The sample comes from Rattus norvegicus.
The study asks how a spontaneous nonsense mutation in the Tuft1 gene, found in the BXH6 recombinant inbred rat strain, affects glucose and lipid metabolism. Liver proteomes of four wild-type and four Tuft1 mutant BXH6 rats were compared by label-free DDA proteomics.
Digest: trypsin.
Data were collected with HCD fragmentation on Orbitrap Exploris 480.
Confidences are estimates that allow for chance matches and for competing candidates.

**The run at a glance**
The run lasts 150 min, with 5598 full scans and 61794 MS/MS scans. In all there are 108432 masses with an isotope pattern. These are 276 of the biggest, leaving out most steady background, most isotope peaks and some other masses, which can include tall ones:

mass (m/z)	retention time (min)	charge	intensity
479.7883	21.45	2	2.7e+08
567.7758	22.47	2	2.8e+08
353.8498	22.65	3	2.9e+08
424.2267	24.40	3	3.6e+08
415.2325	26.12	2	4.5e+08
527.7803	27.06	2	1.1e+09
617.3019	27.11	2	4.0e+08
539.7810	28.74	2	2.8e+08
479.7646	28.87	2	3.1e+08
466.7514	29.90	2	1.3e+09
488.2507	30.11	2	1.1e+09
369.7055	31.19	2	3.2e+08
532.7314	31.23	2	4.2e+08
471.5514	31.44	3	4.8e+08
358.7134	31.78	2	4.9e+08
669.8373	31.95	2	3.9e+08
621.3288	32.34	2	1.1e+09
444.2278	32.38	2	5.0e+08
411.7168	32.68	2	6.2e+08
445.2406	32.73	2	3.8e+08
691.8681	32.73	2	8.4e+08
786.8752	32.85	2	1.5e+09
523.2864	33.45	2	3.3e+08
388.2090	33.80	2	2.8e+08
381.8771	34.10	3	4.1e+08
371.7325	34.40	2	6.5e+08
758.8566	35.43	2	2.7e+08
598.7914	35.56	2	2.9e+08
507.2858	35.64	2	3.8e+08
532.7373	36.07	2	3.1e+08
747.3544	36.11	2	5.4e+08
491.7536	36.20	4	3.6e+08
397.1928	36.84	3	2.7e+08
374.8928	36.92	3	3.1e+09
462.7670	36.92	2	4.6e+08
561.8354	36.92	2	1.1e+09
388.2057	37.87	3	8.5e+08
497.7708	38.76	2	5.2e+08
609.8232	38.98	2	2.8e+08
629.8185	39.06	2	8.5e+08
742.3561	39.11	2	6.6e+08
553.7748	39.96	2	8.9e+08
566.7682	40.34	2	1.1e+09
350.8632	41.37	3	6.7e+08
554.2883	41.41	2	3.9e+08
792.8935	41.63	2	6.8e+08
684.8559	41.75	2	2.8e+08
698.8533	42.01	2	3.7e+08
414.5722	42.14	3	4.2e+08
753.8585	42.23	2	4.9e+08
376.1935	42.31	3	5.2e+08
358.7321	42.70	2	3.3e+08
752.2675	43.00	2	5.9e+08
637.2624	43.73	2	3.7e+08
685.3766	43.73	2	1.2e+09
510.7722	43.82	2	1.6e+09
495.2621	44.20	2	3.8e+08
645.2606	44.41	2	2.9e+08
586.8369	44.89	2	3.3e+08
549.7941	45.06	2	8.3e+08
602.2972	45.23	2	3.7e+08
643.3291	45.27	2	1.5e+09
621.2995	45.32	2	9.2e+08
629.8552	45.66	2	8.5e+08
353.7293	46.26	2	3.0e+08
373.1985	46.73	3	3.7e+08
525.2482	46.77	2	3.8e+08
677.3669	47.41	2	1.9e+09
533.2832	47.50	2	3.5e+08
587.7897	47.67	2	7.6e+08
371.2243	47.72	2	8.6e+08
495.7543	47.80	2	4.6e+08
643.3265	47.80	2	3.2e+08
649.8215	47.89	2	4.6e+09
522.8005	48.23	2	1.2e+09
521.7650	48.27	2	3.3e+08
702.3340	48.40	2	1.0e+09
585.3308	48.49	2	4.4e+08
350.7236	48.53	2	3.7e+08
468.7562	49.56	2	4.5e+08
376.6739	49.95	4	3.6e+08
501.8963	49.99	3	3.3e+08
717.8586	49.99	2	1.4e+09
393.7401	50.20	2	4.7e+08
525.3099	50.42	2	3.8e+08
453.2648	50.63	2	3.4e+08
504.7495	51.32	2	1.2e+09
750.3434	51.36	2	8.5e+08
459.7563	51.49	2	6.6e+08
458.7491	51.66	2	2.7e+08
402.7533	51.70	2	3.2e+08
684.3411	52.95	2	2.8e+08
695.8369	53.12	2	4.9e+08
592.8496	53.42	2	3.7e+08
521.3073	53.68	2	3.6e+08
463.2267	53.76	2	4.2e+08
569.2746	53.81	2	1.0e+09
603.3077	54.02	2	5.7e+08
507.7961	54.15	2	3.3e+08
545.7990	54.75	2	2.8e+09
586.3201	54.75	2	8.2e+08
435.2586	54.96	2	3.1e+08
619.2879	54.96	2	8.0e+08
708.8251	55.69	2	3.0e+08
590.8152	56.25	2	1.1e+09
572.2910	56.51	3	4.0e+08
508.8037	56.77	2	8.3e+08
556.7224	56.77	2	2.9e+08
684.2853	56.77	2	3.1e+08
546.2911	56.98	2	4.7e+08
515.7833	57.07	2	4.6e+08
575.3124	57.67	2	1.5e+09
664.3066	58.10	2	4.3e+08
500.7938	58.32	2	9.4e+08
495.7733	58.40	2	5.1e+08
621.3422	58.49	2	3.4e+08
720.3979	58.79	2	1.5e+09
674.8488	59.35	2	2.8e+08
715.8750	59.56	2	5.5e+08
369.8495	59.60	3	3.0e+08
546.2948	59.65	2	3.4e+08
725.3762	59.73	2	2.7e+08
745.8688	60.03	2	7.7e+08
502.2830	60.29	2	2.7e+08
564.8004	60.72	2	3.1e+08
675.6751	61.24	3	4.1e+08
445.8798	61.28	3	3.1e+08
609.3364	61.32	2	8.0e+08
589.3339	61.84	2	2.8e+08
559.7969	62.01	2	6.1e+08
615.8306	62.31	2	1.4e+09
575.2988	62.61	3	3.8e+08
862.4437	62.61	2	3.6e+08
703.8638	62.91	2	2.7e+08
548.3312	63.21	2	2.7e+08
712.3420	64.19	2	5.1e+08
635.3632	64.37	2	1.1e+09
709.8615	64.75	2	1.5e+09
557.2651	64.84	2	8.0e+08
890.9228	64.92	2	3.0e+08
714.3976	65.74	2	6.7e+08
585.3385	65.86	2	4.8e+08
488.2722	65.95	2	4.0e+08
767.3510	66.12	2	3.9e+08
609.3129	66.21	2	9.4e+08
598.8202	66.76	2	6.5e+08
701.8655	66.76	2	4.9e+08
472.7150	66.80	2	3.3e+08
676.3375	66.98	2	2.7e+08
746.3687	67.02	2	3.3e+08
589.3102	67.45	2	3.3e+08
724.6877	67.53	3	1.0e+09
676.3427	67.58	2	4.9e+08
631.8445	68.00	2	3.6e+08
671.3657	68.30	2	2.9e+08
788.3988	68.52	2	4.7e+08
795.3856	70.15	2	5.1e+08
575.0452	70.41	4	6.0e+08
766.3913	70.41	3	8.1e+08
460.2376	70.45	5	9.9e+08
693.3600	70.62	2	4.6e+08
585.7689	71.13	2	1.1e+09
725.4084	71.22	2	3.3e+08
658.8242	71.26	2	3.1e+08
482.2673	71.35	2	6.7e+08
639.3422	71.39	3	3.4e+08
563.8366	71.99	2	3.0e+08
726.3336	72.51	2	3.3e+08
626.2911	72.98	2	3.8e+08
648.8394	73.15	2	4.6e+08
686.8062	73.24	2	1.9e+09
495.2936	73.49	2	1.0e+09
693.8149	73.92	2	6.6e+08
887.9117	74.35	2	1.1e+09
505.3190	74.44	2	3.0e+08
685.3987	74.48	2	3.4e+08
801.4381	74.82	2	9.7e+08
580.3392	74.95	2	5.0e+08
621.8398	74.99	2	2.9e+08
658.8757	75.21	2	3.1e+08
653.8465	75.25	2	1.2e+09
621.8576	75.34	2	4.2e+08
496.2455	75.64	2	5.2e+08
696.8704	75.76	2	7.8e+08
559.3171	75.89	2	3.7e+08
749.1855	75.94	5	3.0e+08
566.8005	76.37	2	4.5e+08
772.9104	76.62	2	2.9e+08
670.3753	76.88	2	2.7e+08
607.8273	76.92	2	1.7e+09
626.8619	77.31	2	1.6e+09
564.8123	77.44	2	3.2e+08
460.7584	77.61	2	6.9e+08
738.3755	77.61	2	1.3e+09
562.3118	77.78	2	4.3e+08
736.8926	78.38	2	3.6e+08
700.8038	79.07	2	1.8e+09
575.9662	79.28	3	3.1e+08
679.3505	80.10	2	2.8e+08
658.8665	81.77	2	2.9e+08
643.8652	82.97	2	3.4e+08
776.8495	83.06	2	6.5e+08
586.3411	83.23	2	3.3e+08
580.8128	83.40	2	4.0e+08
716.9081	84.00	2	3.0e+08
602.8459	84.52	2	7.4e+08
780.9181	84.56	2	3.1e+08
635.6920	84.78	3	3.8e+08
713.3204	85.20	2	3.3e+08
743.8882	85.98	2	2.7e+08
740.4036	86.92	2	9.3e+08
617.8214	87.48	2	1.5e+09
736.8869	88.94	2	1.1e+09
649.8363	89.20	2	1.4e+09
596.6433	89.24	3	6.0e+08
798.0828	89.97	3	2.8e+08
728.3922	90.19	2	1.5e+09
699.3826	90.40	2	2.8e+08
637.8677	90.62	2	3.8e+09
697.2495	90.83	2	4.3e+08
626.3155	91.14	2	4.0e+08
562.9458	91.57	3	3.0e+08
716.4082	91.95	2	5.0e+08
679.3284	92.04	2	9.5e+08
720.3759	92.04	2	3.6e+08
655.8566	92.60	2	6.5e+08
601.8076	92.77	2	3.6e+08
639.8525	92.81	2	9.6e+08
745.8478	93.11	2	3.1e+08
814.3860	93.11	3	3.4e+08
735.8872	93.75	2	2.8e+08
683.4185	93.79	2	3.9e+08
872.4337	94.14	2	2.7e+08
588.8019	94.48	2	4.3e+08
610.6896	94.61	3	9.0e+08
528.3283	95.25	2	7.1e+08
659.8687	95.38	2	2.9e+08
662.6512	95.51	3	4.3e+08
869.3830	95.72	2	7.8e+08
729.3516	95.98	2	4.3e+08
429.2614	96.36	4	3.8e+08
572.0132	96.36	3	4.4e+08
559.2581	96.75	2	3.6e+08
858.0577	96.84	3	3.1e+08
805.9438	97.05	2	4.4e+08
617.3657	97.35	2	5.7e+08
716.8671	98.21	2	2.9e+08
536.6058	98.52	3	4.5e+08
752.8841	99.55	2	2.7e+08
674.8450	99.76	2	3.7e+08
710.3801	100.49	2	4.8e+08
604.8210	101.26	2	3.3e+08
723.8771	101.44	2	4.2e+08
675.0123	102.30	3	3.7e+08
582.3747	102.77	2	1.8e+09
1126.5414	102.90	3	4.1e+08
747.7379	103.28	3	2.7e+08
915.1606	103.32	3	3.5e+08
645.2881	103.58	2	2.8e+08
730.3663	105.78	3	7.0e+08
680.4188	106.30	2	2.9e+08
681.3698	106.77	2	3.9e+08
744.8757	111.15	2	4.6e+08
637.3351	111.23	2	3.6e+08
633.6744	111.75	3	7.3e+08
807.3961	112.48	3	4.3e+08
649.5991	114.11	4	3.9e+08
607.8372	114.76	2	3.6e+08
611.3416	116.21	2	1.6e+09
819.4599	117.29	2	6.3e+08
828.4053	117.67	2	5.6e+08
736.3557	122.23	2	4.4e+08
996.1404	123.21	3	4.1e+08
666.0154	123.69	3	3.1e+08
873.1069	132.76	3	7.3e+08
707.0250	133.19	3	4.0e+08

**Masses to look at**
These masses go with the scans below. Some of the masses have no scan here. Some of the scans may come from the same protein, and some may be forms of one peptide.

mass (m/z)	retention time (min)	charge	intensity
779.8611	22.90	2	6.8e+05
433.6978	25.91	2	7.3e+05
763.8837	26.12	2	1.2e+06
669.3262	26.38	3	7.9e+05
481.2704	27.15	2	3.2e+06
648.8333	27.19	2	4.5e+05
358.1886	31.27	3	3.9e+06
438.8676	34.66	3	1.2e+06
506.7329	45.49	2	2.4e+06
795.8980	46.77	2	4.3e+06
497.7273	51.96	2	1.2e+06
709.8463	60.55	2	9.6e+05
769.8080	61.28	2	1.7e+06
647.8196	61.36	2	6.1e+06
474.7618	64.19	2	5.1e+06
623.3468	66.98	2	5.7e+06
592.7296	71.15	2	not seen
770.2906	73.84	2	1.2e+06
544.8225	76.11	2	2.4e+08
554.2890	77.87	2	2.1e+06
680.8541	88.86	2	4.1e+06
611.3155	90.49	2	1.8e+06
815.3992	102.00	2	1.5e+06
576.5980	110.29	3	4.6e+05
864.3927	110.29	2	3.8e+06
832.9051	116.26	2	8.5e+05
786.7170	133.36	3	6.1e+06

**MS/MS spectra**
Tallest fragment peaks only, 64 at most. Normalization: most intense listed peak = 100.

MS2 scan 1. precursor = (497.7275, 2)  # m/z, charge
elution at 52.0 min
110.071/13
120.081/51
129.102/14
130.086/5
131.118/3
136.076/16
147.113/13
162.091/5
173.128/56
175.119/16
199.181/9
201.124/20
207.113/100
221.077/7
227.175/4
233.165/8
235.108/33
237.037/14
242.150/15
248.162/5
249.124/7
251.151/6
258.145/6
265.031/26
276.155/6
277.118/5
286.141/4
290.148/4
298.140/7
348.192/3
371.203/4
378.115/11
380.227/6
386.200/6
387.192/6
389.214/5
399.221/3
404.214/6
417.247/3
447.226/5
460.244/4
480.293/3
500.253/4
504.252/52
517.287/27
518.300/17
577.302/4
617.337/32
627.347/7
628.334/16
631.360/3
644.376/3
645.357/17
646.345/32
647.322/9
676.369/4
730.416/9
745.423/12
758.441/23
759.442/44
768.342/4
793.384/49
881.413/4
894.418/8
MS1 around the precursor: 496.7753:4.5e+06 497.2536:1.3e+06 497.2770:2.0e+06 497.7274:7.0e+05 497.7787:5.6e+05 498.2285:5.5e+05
Best hit: DC(mmts)LIGSGQR
Chance of being right: 99%
Protein: Translation initiation factor eIF2B subunit gamma (Eif2b3, P70541)
Annotation:
175.119: y1
237.037: a2
265.031: b2
378.115: b3
447.226: y4
504.252: y5
617.337: y6
730.416: y7
Looks chimeric with: SFIQLQEK, 2+, precursor 496.78. Ions: y1 147.113, b2 235.108, y2 276.155, b3 348.192, y3 404.214, y5 645.357, y6 758.441

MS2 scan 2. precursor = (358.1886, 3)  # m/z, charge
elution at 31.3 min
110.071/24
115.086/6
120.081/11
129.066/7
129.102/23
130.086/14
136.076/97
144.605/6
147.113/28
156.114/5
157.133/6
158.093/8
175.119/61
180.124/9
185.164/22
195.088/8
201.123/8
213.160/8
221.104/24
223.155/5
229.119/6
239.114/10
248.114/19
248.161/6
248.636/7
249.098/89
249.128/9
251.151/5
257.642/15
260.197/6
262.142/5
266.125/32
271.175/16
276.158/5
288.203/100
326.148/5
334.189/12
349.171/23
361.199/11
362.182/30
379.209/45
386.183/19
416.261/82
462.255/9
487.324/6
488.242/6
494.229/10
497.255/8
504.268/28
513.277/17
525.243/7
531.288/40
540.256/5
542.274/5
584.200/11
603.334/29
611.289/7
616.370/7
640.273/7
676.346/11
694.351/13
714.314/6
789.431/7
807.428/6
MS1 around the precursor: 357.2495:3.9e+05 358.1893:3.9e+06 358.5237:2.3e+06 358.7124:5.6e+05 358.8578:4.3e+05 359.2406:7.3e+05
Best hit: QHIYDGALR
Chance of being right: 99%
Protein: Mannosyl-oligosaccharide glucosidase (Mogs, O88941)
Annotation:
110.071: imm(H)
129.066: int(GA)
136.076: imm(Y)
144.605: y2++
158.093: y1-NH3
175.119: y1
180.124: y3++
223.155: int(HI-CO)
248.114: b2-H2O
249.098: b2-NH3
251.151: int(HI)
266.125: b2
271.175: y2-NH3
288.203: y2
361.199: b3-H2O
362.182: b3-NH3
379.209: b3
416.261: y4
513.277: y5-H2O
525.243: b4-NH3
531.288: y5
542.274: b4
640.273: b5-NH3
676.346: y6-H2O
694.351: y6
714.314: b6
789.431: y7-H2O
807.428: y7

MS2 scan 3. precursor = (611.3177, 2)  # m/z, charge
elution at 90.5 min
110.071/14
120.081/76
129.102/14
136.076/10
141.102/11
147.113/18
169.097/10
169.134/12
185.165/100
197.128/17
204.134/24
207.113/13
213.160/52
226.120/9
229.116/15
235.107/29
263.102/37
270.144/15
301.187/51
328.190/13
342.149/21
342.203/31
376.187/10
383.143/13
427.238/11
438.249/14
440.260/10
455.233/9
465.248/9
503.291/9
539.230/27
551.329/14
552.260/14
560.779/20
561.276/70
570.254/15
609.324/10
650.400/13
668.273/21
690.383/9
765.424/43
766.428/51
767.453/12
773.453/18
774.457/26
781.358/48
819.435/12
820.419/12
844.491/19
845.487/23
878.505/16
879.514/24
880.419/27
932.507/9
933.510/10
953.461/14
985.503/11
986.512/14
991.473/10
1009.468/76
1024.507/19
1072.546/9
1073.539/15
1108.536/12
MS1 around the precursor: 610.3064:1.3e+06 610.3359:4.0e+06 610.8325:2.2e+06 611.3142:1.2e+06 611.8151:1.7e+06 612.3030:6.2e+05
Best hit: LVEVLEGVC(mmts)SK
Chance of being right: 99%
Protein: Protein disulfide isomerase Creld1 (Creld1, Q4V7F2)
Annotation:
129.102: y1-H2O
147.113: y1
185.165: a2
213.160: b2
342.203: b3
383.143: y3
539.230: y5
668.273: y6
781.358: y7
880.419: y8
1009.468: y9
1108.536: y10

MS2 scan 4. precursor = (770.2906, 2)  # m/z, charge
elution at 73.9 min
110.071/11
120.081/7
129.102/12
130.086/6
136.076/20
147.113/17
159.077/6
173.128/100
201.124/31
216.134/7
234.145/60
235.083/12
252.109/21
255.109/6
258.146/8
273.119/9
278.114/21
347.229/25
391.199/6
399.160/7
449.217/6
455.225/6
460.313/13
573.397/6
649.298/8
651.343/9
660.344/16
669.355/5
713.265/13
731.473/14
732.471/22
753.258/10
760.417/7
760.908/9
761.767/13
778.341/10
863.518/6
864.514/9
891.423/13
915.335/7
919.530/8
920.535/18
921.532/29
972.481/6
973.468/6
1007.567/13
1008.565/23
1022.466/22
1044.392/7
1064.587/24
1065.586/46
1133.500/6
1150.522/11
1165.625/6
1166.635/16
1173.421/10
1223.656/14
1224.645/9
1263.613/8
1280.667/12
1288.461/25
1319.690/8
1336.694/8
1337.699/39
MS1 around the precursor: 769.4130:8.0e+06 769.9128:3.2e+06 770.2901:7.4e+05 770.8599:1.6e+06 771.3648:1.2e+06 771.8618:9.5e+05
Best hit: NHDEESLEC(mmts)LC(mmts)R
Chance of being right: 90%
Protein: Eukaryotic translation initiation factor 4 gamma 1 (Eif4g1, D3ZU13)
Annotation:
110.071: imm(H)
235.083: b2-NH3
252.109: b2
713.265: y11++
761.767: parent-NH3++
1044.392: y8
1173.421: y9
1288.461: y10
Looks chimeric with: YNLQMLEAEGNMK, 2+, precursor 770.86. Ions: y1 147.113, b2 278.114, y4 449.217, y6 649.298, y7 778.341, y8 891.423, y9 1022.466, y10 1150.522

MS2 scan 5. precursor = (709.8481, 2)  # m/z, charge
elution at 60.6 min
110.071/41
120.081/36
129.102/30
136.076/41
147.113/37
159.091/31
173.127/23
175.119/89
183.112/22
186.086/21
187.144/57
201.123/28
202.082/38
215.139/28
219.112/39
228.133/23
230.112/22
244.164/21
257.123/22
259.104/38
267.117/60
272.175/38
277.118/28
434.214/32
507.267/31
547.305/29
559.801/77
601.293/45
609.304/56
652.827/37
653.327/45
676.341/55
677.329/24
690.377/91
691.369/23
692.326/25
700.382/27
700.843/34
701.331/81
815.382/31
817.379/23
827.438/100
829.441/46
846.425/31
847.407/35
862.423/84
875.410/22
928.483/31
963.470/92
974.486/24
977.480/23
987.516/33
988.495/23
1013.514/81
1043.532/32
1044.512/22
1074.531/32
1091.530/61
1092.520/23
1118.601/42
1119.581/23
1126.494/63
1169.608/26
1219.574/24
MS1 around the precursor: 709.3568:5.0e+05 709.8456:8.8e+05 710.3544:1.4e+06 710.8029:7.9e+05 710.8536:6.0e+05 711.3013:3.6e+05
Best hit: NSGFWHSSLIDR
Chance of being right: 99%
Protein: Torsin-1A (Tor1a, Q68G38)
Annotation:
110.071: imm(H)
120.081: imm(F)
159.091: imm(W)
175.119: y1
202.082: b2
259.104: b3
507.267: y8++
609.304: y10++
652.827: y11++
653.327: y11++ isotope
690.377: y6
700.843: parent-H2O++
701.331: parent-NH3++
827.438: y7
1013.514: y8
Looks chimeric with: VTQQTWEIMQR, 2+, precursor 710.36. Ions: b2 201.123, y4 547.305, y5 676.341, y6 862.423, y7 963.470, y8 1091.530

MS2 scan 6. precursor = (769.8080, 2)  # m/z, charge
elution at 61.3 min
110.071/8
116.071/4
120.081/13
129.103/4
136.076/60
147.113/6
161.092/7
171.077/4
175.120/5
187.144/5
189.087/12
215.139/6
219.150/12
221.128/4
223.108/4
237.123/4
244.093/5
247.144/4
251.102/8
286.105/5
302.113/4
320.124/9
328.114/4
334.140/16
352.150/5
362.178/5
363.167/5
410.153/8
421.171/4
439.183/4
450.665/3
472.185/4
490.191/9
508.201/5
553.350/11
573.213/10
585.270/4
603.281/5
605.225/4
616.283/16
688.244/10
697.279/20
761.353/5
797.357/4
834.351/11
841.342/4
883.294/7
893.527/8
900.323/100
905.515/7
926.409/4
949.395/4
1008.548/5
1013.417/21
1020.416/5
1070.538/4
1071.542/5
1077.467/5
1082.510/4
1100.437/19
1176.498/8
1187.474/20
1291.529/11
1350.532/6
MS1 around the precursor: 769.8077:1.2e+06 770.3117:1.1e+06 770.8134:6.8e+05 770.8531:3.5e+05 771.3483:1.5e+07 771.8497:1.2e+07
Best hit: STYSSLPDDYNC(mmts)K
Chance of being right: 99%
Protein: Large ribosomal subunit protein mL42 (Mrpl42, P0C2B9)
Annotation:
129.103: y1-H2O
136.076: imm(Y)
147.113: y1
161.092: a2
171.077: b2-H2O
189.087: b2
223.108: int(YS-CO)
251.102: int(YS)
328.114: int(PDD)
334.140: b3-H2O
352.150: b3
410.153: y3
421.171: b4-H2O
439.183: b4
450.665: y7++
508.201: b5-H2O
573.213: y4
688.244: y5
883.294: y7-NH3
900.323: y7
1013.417: y8
1100.437: y9
1187.474: y10
1350.532: y11

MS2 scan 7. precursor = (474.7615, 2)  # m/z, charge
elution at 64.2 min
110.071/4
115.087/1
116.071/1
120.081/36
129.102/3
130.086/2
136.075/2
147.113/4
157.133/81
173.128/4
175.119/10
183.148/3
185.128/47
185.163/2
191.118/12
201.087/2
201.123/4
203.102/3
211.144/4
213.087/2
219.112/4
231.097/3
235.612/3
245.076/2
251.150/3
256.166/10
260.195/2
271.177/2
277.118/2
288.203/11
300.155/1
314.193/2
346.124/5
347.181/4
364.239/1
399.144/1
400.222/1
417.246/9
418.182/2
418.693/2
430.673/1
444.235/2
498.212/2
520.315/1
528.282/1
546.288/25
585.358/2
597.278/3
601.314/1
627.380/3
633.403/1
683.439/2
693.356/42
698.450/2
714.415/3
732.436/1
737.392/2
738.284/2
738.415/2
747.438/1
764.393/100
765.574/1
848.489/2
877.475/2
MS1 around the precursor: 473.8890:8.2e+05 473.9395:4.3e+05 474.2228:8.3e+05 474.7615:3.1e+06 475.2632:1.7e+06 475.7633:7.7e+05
Best hit: ALAFEELR
Chance of being right: 99%
Protein: Eukaryotic translation initiation factor 4 gamma 1 (Eif4g1, D3ZU13)
Annotation:
120.081: imm(F)
157.133: a2
175.119: y1
185.128: b2
191.118: int(AF-CO)
219.112: int(AF)
256.166: b3
271.177: y2-NH3
277.118: int(FE)
288.203: y2
347.181: y5++
400.222: y3-NH3
417.246: y3
528.282: y4-H2O
546.288: y4
693.356: y5
764.393: y6
877.475: y7

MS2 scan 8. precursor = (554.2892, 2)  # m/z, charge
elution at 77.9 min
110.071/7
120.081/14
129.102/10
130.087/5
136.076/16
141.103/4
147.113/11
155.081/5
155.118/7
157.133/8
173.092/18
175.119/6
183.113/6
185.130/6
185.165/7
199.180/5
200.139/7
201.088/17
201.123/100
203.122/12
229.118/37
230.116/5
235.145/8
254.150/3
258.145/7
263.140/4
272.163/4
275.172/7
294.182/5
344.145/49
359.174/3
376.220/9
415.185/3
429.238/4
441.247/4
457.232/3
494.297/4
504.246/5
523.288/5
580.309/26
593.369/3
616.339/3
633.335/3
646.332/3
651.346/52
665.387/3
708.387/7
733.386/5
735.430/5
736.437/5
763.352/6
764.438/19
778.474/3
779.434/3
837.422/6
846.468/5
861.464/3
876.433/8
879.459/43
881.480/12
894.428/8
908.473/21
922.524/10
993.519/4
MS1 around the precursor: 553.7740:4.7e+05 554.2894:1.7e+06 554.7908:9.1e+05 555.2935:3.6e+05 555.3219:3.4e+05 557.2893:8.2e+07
Best hit: DLDIAGFTQK
Chance of being right: 99%
Protein: Unconventional myosin-XVIIIa (Myo18a, D3ZFD0)
Annotation:
120.081: imm(F)
129.102: y1-H2O
130.087: y1-NH3
147.113: y1
157.133: int(IA-CO)
185.130: int(IA)
201.123: a2
229.118: b2
258.145: y2-NH3
275.172: y2
344.145: b3
376.220: y3
429.238: a4
457.232: b4
523.288: y4
580.309: y5
633.335: y6-H2O
651.346: y6
764.438: y7
879.459: y8

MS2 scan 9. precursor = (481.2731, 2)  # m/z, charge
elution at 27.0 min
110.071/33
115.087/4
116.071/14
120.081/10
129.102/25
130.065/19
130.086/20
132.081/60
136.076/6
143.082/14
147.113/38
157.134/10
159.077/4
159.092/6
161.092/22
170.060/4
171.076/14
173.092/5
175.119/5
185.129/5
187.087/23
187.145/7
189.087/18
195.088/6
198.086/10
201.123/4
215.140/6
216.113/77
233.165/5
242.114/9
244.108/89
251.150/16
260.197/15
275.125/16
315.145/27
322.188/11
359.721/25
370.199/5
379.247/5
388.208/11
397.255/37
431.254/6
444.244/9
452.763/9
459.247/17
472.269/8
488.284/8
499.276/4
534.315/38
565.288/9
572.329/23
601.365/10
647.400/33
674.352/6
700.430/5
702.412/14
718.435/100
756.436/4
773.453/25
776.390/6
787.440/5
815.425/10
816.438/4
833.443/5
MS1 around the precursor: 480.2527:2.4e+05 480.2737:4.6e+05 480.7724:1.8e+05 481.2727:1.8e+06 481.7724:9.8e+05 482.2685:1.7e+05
Best hit: GWALHHLK
Chance of being right: 99%
Protein: Protein disulfide isomerase Creld1 (Creld1, Q4V7F2)
Annotation:
110.071: imm(H)
129.102: y1-H2O
130.086: y1-NH3
147.113: y1
157.134: int(AL-CO)
159.092: imm(W)
185.129: int(AL)
216.113: a2
244.108: b2
251.150: int(LH)
260.197: y2
275.125: int(HH)
315.145: b3
322.188: int(ALH)
359.721: y6++
379.247: y3-H2O
388.208: int(LHH)
397.255: y3
444.244: y7-NH3++
452.763: y7++
459.247: int(ALHH)
472.269: parent-H2O++
534.315: y4
565.288: b5
647.400: y5
718.435: y6
787.440: a7
815.425: b7

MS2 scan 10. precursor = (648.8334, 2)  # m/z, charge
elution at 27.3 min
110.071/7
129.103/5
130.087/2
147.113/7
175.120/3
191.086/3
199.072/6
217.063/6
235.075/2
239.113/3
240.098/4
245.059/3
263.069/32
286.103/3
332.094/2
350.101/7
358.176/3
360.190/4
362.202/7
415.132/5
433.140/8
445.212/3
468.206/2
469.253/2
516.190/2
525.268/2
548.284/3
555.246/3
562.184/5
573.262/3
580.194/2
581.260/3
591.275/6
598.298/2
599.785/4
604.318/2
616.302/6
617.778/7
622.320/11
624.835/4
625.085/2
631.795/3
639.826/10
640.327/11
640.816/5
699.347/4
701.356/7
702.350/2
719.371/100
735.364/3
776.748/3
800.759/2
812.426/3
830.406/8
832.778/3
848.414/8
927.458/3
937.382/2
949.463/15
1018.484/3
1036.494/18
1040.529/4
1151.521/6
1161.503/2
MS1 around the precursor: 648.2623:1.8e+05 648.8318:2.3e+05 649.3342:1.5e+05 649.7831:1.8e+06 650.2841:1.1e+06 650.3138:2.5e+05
Best hit: QQLDLTEHQGK
Chance of being right: 99%
Protein: Golgin A3 (Golga3, D3ZLD5)
Annotation:
110.071: imm(H)
129.103: y1-H2O
130.087: y1-NH3
147.113: y1
239.113: b2-H2O
240.098: b2-NH3
468.206: b4-NH3
469.253: y4
581.260: y5-NH3
598.298: y5
639.826: parent-H2O++
640.327: parent-NH3++
699.347: y6
812.426: y7
927.458: y8
1040.529: y9
Looks chimeric with: M(ox)DSTEPPYSQK, 2+, precursor 649.78. Ions: b2 263.069, b3 350.101, y3 362.202, y4 525.268, b5 580.194, y5 622.320, y6 719.371, y7 848.414, y8 949.463, y9 1036.494, y10 1151.521

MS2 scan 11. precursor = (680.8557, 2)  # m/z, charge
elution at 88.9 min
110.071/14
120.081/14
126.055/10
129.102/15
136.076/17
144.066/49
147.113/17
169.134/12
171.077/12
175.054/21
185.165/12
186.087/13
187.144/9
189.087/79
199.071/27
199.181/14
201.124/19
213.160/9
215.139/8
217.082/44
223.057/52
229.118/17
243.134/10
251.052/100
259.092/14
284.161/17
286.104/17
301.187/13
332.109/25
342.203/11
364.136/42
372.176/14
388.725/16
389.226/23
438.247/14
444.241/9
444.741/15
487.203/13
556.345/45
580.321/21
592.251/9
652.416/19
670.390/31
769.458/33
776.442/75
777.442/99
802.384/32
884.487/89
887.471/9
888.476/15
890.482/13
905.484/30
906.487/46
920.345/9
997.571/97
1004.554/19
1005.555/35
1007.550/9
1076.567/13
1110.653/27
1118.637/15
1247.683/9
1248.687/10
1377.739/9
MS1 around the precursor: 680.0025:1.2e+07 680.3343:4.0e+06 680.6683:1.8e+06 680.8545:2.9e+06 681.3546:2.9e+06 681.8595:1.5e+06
Best hit: TC(mmts)ILDVNPQALK
Chance of being right: 99%
Protein: Protein associated with LIN7 2, MAGUK p55 family member (Pals2, B5DFE0)
Annotation:
129.102: y1-H2O
147.113: y1
223.057: a2
251.052: b2
342.203: int(ILD)
364.136: b3
556.345: y5
592.251: b5
670.390: y6
769.458: y7
884.487: y8
997.571: y9
1110.653: y10

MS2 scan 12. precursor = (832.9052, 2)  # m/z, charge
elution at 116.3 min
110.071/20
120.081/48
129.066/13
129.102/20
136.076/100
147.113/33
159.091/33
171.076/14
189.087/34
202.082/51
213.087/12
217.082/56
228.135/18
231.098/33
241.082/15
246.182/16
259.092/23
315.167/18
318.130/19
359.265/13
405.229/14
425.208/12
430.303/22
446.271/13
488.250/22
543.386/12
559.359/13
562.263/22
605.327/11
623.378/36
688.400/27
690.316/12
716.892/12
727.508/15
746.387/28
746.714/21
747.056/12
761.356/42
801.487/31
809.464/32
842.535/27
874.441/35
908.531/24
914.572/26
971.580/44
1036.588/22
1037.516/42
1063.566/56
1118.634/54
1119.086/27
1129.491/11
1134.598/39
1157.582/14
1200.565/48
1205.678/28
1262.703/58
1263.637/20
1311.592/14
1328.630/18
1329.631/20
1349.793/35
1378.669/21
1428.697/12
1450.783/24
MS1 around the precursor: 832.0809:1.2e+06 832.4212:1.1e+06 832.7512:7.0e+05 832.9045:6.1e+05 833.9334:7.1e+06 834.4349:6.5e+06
Best hit: GAGTDEAC(mmts)LIEILASR
Chance of being right: 99%
Protein: Annexin (Anxa11, F7FLB7)
Annotation:
129.066: b2
446.271: y4
559.359: y5
688.400: y6
801.487: y7
914.572: y8
1063.566: y9
1134.598: y10
1263.637: y11
1378.669: y12

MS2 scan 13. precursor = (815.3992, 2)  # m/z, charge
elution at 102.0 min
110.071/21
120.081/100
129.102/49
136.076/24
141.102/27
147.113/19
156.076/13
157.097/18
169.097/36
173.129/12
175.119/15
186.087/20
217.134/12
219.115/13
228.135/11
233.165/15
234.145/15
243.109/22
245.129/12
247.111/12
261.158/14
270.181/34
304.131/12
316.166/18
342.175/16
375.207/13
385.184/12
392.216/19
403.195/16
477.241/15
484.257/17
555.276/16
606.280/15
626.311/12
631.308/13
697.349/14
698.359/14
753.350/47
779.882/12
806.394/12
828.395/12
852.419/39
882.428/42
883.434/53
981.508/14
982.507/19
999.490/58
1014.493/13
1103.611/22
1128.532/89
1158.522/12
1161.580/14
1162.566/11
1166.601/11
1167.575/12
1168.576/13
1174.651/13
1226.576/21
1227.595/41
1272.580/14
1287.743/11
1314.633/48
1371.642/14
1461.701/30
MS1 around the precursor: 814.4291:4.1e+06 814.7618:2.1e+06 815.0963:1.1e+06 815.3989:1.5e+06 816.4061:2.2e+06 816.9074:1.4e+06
Best hit: APFSVEFVFESGSAR
Chance of being right: 99%
Protein: Mannosyl-oligosaccharide glucosidase (Mogs, O88941)
Annotation:
120.081: imm(F)
141.102: a2
169.097: b2
175.119: y1
217.134: int(PF-CO)
245.129: int(PF)
316.166: b3
385.184: b4-H2O
403.195: b4
477.241: y5
484.257: b5-H2O
606.280: y6
631.308: b6
753.350: y7
779.882: y14++
806.394: parent-H2O++
852.419: y8
999.490: y9
1128.532: y10
1227.595: y11
1314.633: y12
1461.701: y13

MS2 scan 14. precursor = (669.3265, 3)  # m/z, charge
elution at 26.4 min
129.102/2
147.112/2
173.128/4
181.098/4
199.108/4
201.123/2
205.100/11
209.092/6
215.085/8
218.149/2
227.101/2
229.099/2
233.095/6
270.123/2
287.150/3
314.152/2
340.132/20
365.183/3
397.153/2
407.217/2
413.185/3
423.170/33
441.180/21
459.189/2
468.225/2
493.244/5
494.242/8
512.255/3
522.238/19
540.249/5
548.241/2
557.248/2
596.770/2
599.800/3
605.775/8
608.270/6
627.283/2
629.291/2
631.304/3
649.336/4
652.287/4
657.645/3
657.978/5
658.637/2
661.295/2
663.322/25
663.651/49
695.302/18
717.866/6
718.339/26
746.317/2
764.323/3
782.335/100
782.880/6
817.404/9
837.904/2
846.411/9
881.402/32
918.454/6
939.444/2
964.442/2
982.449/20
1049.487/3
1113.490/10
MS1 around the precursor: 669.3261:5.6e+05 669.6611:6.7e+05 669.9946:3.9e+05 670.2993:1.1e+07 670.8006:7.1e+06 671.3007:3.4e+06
Best hit: QWQEHVQQEEQQRPR
Chance of being right: 90%
Protein: Intersectin-1 (Itsn1, Q9WVE9)
Annotation:
287.150: a2
407.217: y6++
599.800: y9++
649.336: y10++
663.322: parent-H2O+++
663.651: parent-NH3+++
717.866: y11++
837.904: y13-NH3++
846.411: y13++
939.444: y14++
Looks chimeric with: EPMTVSSDQM(ox)AK, 2+, precursor 670.30. Ions: y1 147.112, y2 218.149, b2 227.101, y3 365.183, b4 459.189, y4 493.244, y5 608.270, y6 695.302, y7 782.335, y8 881.402, y9 982.449, y10 1113.490

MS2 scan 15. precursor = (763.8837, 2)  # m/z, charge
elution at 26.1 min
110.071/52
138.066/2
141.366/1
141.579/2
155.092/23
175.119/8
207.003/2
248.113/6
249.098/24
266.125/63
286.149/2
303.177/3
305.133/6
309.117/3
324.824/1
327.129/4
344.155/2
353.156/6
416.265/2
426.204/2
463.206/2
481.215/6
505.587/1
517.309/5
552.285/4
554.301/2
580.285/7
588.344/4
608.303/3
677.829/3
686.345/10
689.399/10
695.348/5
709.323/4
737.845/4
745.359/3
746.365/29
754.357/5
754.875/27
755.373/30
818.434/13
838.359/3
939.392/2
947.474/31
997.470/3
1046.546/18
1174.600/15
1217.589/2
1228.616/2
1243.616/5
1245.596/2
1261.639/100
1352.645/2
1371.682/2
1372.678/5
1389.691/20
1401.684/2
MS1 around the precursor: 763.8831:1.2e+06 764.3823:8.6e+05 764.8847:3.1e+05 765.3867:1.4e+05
Best hit: HQSQVEETATLQR
Chance of being right: 99%
Protein: Cingulin-like 1 (Cgnl1, A0ABK0LKA5)
Annotation:
110.071: imm(H)
175.119: y1
248.113: b2-H2O
249.098: b2-NH3
266.125: b2
286.149: y2-NH3
303.177: y2
344.155: int(QSQ)
353.156: b3
416.265: y3
463.206: b4-H2O
481.215: b4
517.309: y4
552.285: a5
580.285: b5
588.344: y5
686.345: y12-H2O++
689.399: y6
695.348: y12++
709.323: b6
754.875: parent-H2O++
755.373: parent-NH3++
818.434: y7
838.359: b7
947.474: y8
1046.546: y9
1174.600: y10
1243.616: y11-H2O
1261.639: y11
1352.645: b12
1371.682: y12-H2O
1372.678: y12-NH3
1389.691: y12

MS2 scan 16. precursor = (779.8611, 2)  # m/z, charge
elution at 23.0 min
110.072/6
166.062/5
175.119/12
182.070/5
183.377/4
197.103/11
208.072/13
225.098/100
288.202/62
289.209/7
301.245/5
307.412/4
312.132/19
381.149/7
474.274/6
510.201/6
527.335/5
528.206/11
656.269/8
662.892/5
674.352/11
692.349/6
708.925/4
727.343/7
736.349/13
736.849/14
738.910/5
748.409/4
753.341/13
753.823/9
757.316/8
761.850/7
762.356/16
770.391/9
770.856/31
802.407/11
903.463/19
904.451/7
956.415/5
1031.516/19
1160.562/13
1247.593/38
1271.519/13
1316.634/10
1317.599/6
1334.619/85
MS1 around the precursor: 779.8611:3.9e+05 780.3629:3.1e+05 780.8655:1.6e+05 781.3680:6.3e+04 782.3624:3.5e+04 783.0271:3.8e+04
Best hit: SHSSEQTQAEADLR
Chance of being right: 99%
Protein: Cingulin-like 1 (Cgnl1, A0ABK0LKA5)
Annotation:
110.072: imm(H)
175.119: y1
197.103: a2
225.098: b2
288.202: y2
312.132: b3
381.149: b4-H2O
474.274: y4
510.201: b5-H2O
528.206: b5
656.269: b6
674.352: y6
727.343: y13-H2O++
736.349: y13++
736.849: y13++ isotope
757.316: b7
770.856: parent-H2O++
802.407: y7
903.463: y8
956.415: b9
1031.516: y9
1160.562: y10
1247.593: y11
1271.519: b12
1316.634: y12-H2O
1317.599: y12-NH3
1334.619: y12

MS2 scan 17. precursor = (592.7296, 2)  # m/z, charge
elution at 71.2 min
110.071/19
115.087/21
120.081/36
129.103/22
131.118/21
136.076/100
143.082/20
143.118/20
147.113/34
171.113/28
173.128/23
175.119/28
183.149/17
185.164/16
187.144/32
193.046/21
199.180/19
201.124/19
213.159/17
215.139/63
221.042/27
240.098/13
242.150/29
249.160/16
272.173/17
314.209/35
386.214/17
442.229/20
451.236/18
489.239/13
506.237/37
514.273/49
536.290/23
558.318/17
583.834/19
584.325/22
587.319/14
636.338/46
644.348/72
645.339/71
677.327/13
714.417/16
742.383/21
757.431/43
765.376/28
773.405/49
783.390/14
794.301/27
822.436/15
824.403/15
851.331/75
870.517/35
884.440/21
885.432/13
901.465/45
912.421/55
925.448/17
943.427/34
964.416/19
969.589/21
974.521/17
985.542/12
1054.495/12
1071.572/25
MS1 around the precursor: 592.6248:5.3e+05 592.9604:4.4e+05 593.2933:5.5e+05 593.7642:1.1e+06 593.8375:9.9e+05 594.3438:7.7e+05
Best hit: AC(mmts)LGC(mmts)MGAGPGR
Chance of being right: 90%
Protein: Protein disulfide isomerase Creld1 (Creld1, Q4V7F2)
Annotation:
175.119: y1
193.046: a2
221.042: b2
386.214: y4
514.273: y6
851.331: y9
964.416: y10
Looks chimeric with: TLVLIGAQGVGR, 2+, precursor 592.36. Ions: b2 215.139, b3 314.209, y7 644.348, y8 757.431, y9 870.517, y10 969.589

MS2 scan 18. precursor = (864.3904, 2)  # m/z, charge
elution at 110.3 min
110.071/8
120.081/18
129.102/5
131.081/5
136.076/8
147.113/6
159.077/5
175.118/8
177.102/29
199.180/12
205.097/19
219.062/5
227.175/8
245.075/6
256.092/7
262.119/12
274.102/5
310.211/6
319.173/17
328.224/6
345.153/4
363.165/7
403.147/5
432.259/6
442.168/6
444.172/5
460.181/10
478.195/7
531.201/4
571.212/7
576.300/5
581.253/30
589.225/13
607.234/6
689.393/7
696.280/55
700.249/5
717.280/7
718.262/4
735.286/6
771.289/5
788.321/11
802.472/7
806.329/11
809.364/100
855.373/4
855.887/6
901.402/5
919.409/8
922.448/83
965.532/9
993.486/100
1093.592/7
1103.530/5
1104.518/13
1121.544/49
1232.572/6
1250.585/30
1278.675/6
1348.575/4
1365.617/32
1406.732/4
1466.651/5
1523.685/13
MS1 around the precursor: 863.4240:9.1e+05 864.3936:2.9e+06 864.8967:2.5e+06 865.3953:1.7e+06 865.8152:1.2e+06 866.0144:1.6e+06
Best hit: GFGTDEQAIIDC(mmts)LGSR
Chance of being right: 99%
Protein: Annexin (Anxa11, F7FLB7)
Annotation:
120.081: imm(F)
131.081: int(GT-CO)
159.077: int(GT)
175.118: y1
177.102: a2
199.180: int(II-CO)
205.097: b2
227.175: int(II)
245.075: int(DE)
256.092: int(GTD-H2O)
262.119: b3
274.102: int(GTD)
319.173: y3
345.153: b4-H2O
363.165: b4
403.147: int(GTDE)
432.259: y4
444.172: int(DEQA)
460.181: b5-H2O
478.195: b5
581.253: y5
589.225: b6-H2O
607.234: b6
696.280: y6
717.280: b7-H2O
718.262: b7-NH3
735.286: b7
788.321: b8-H2O
806.329: b8
809.364: y7
855.373: parent-H2O++
855.887: parent-NH3++
901.402: b9-H2O
919.409: b9
922.448: y8
993.486: y9
1103.530: y10-H2O
1104.518: y10-NH3
1121.544: y10
1232.572: y11-H2O
1250.585: y11
1348.575: y12-NH3
1365.617: y12
1466.651: b14
1523.685: y14

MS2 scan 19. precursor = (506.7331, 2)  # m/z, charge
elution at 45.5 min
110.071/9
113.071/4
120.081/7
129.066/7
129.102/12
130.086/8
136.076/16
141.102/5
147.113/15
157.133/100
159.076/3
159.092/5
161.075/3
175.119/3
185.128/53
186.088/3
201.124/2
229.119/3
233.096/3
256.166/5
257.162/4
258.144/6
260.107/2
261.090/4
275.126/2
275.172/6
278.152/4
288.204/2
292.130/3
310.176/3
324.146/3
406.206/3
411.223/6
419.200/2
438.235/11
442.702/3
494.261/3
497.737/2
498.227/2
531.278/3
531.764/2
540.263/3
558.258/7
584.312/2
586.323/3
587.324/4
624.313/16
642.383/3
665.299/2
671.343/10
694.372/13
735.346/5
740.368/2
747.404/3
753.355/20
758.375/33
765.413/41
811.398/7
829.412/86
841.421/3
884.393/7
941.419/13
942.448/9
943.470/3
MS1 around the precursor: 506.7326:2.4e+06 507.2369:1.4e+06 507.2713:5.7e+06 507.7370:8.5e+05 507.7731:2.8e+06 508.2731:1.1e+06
Best hit: AGMEWYQK
Chance of being right: 99%
Protein: Dermatopontin (Predicted), isoform CRA_a (Dpt, A0A096MJF1)
Annotation:
129.066: b2
129.102: y1-H2O
130.086: y1-NH3
136.076: imm(Y)
147.113: y1
159.092: imm(W)
257.162: y2-H2O
258.144: y2-NH3
260.107: b3
275.172: y2
438.235: y3
442.702: y6++
624.313: y4
735.346: y5-H2O
753.355: y5
884.393: y6
941.419: y7

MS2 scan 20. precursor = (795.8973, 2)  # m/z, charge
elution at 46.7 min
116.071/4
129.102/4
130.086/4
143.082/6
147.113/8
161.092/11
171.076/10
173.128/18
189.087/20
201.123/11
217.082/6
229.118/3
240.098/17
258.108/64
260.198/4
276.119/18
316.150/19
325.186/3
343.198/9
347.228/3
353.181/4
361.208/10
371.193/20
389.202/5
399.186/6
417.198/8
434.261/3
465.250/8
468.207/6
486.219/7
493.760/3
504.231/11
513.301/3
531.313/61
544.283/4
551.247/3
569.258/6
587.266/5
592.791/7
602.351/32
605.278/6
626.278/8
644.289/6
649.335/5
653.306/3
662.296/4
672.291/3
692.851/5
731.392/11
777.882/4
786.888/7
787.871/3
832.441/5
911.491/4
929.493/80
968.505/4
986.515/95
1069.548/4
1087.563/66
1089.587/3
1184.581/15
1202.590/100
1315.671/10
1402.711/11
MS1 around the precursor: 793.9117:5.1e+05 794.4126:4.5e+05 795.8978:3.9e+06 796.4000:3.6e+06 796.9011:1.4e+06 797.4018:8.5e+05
Best hit: STSIDTGPTEAPSSLK
Chance of being right: 99%
Protein: Intersectin-1 (Itsn1, Q9WVE9)
Annotation:
129.102: y1-H2O
130.086: y1-NH3
147.113: y1
161.092: a2
171.076: b2-H2O
173.128: int(SI-CO)
189.087: b2
201.123: int(SI)
217.082: int(DT)
229.118: int(ID)
258.108: b3-H2O
260.198: y2
276.119: b3
316.150: int(SID)
347.228: y3
361.208: a4
371.193: b4-H2O
389.202: b4
399.186: int(PTEA)
417.198: int(TSID)
434.261: y4
465.250: y9++
486.219: b5-H2O
493.760: y10++
504.231: b5
513.301: y5-H2O
531.313: y5
544.283: y11++
587.266: b6-H2O
592.791: y12-H2O++
602.351: y6
605.278: b6
644.289: b7-H2O
649.335: y13-H2O++
662.296: b7
692.851: y14-H2O++
731.392: y7
786.888: parent-H2O++
832.441: y8
911.491: y9-H2O
929.493: y9
968.505: y10-H2O
986.515: y10
1069.548: y11-H2O
1087.563: y11
1184.581: y12-H2O
1202.590: y12
1315.671: y13
1402.711: y14

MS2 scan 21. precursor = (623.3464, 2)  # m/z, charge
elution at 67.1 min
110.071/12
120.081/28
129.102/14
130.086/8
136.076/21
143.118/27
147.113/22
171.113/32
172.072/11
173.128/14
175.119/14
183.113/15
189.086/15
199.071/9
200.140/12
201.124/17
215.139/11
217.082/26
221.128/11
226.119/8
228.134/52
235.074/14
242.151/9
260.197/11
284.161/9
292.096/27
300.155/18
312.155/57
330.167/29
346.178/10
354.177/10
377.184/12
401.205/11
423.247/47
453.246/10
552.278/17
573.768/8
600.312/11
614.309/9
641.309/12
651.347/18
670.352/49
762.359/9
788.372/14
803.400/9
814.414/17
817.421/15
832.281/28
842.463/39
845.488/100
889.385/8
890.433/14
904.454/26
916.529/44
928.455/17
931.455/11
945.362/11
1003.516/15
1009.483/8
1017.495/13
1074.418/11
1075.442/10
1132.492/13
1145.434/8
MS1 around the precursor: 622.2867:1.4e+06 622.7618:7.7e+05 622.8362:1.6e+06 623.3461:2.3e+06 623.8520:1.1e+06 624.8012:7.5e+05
Best hit: DTIAPQQVFVK
Chance of being right: 90%
Protein: Protein associated with LIN7 2, MAGUK p55 family member (Pals2, B5DFE0)
Annotation:
120.081: imm(F)
129.102: y1-H2O
130.086: y1-NH3
147.113: y1
189.086: a2
199.071: b2-H2O
217.082: b2
312.155: b3-H2O
330.167: b3
354.177: int(PQQ)
401.205: b4
423.247: y7++
453.246: int(PQQV)
600.312: int(PQQVF)
845.488: y7
916.529: y8

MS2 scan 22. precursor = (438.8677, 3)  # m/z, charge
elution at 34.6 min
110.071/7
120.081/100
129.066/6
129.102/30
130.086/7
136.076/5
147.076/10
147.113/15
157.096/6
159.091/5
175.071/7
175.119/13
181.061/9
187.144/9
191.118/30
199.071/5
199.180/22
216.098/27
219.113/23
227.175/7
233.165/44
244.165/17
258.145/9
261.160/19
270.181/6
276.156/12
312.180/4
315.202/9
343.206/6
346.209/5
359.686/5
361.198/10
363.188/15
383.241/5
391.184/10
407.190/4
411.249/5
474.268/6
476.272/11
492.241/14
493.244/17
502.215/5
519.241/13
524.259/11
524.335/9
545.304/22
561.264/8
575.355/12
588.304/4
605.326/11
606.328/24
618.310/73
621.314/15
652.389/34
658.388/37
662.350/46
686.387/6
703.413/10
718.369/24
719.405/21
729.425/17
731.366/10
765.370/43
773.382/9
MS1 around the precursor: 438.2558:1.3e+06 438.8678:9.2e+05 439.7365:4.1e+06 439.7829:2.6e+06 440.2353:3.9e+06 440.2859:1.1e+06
Best hit: NTEHDPPYWR
Chance of being right: 90%
Protein: Mannosyl-oligosaccharide glucosidase (Mogs, O88941)
Annotation:
110.071: imm(H)
136.076: imm(Y)
159.091: imm(W)
175.119: y1
199.071: b2-NH3
216.098: b2
359.686: y5++
361.198: y2
524.259: y3
621.314: y4
718.369: y5

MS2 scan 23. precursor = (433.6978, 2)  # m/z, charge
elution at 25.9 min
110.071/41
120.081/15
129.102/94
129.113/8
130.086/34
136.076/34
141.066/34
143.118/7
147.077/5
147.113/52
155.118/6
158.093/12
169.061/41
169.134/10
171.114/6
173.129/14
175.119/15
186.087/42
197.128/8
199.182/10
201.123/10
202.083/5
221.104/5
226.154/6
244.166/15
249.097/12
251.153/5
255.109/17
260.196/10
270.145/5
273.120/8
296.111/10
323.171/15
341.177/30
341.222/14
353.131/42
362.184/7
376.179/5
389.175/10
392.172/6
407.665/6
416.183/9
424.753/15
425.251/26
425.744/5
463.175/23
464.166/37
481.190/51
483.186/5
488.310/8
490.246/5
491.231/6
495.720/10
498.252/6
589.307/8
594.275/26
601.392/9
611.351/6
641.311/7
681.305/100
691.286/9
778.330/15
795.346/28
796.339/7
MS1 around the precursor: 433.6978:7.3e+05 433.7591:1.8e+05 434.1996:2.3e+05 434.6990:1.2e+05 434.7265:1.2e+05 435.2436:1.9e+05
Best hit: ANSIQGC(mmts)K
Chance of being right: 99%
Protein: Coiled-coil domain-containing protein 25 (Ccdc25, D4AAU6)
Annotation:
129.102: y1-H2O
130.086: y1-NH3
147.113: y1
158.093: a2
169.061: b2-NH3
173.129: int(SI-CO)
186.087: b2
201.123: int(SI)
202.083: int(NS)
255.109: b3-H2O
273.120: b3
296.111: y2
353.131: y3
389.175: y7-H2O++
463.175: y4-H2O
464.166: y4-NH3
481.190: y4
594.275: y5
681.305: y6
778.330: y7-NH3
795.346: y7

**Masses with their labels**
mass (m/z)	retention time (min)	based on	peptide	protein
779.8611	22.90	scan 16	SHSSEQTQAEADLR	Cgnl1
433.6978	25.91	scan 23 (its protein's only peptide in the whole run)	ANSIQGC(mmts)K	Ccdc25 (rests on one peptide)
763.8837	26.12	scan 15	HQSQVEETATLQR	Cgnl1
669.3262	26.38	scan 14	QWQEHVQQEEQQRPR	Itsn1
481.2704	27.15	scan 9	GWALHHLK	Creld1
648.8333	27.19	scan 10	QQLDLTEHQGK	Golga3
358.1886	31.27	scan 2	QHIYDGALR	Mogs
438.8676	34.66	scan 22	NTEHDPPYWR	Mogs
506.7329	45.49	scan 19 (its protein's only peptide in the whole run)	AGMEWYQK	Dpt (rests on one peptide)
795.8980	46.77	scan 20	STSIDTGPTEAPSSLK	Itsn1
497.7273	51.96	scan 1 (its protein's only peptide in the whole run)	DC(mmts)LIGSGQR	Eif2b3 (rests on one peptide)
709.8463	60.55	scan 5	NSGFWHSSLIDR	Tor1a
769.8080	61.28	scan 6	STYSSLPDDYNC(mmts)K	Mrpl42
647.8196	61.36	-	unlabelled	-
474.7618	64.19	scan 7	ALAFEELR	Eif4g1
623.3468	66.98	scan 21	DTIAPQQVFVK	Pals2
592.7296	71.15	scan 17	AC(mmts)LGC(mmts)MGAGPGR	Creld1
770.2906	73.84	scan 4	NHDEESLEC(mmts)LC(mmts)R	Eif4g1
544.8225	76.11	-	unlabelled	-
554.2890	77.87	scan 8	DLDIAGFTQK	Myo18a
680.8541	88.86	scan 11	TC(mmts)ILDVNPQALK	Pals2
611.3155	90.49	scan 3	LVEVLEGVC(mmts)SK	Creld1
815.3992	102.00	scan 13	APFSVEFVFESGSAR	Mogs
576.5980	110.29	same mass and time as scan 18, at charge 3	GFGTDEQAIIDC(mmts)LGSR	Anxa11
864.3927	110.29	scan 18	GFGTDEQAIIDC(mmts)LGSR	Anxa11
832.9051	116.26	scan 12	GAGTDEAC(mmts)LIEILASR	Anxa11
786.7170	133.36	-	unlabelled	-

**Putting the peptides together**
- Scans 2, 13 and 22: 3 peptides of Mannosyl-oligosaccharide glucosidase (Mogs, O88941). These scans cover residues 158-166, 325-339 and 739-748 of its 834 residues.
- Scans 3, 9 and 17: 3 peptides of Protein disulfide isomerase Creld1 (Creld1, Q4V7F2). These scans cover residues 90-100, 235-242 and 277-288 of its 420 residues.
- Scans 4 and 7: 2 peptides of Eukaryotic translation initiation factor 4 gamma 1 (Eif4g1, D3ZU13). These scans cover residues 929-940 and 1436-1443 of its 1599 residues.
- Scans 11 and 21: 2 peptides of Protein associated with LIN7 2, MAGUK p55 family member (Pals2, B5DFE0). These scans cover residues 237-247 and 457-468 of its 566 residues.
- Scans 12 and 18: 2 peptides of Annexin (Anxa11, F7FLB7). These scans cover residues 316-331 and 388-403 of its 606 residues.
- Scans 14 and 20: 2 peptides of Intersectin-1 (Itsn1, Q9WVE9). These scans cover residues 658-672 and 968-983 of its 1713 residues.
- Scans 15 and 16: 2 peptides of Cingulin-like 1 (Cgnl1, A0ABK0LKA5). These scans cover residues 651-663 and 803-816 of its 1294 residues.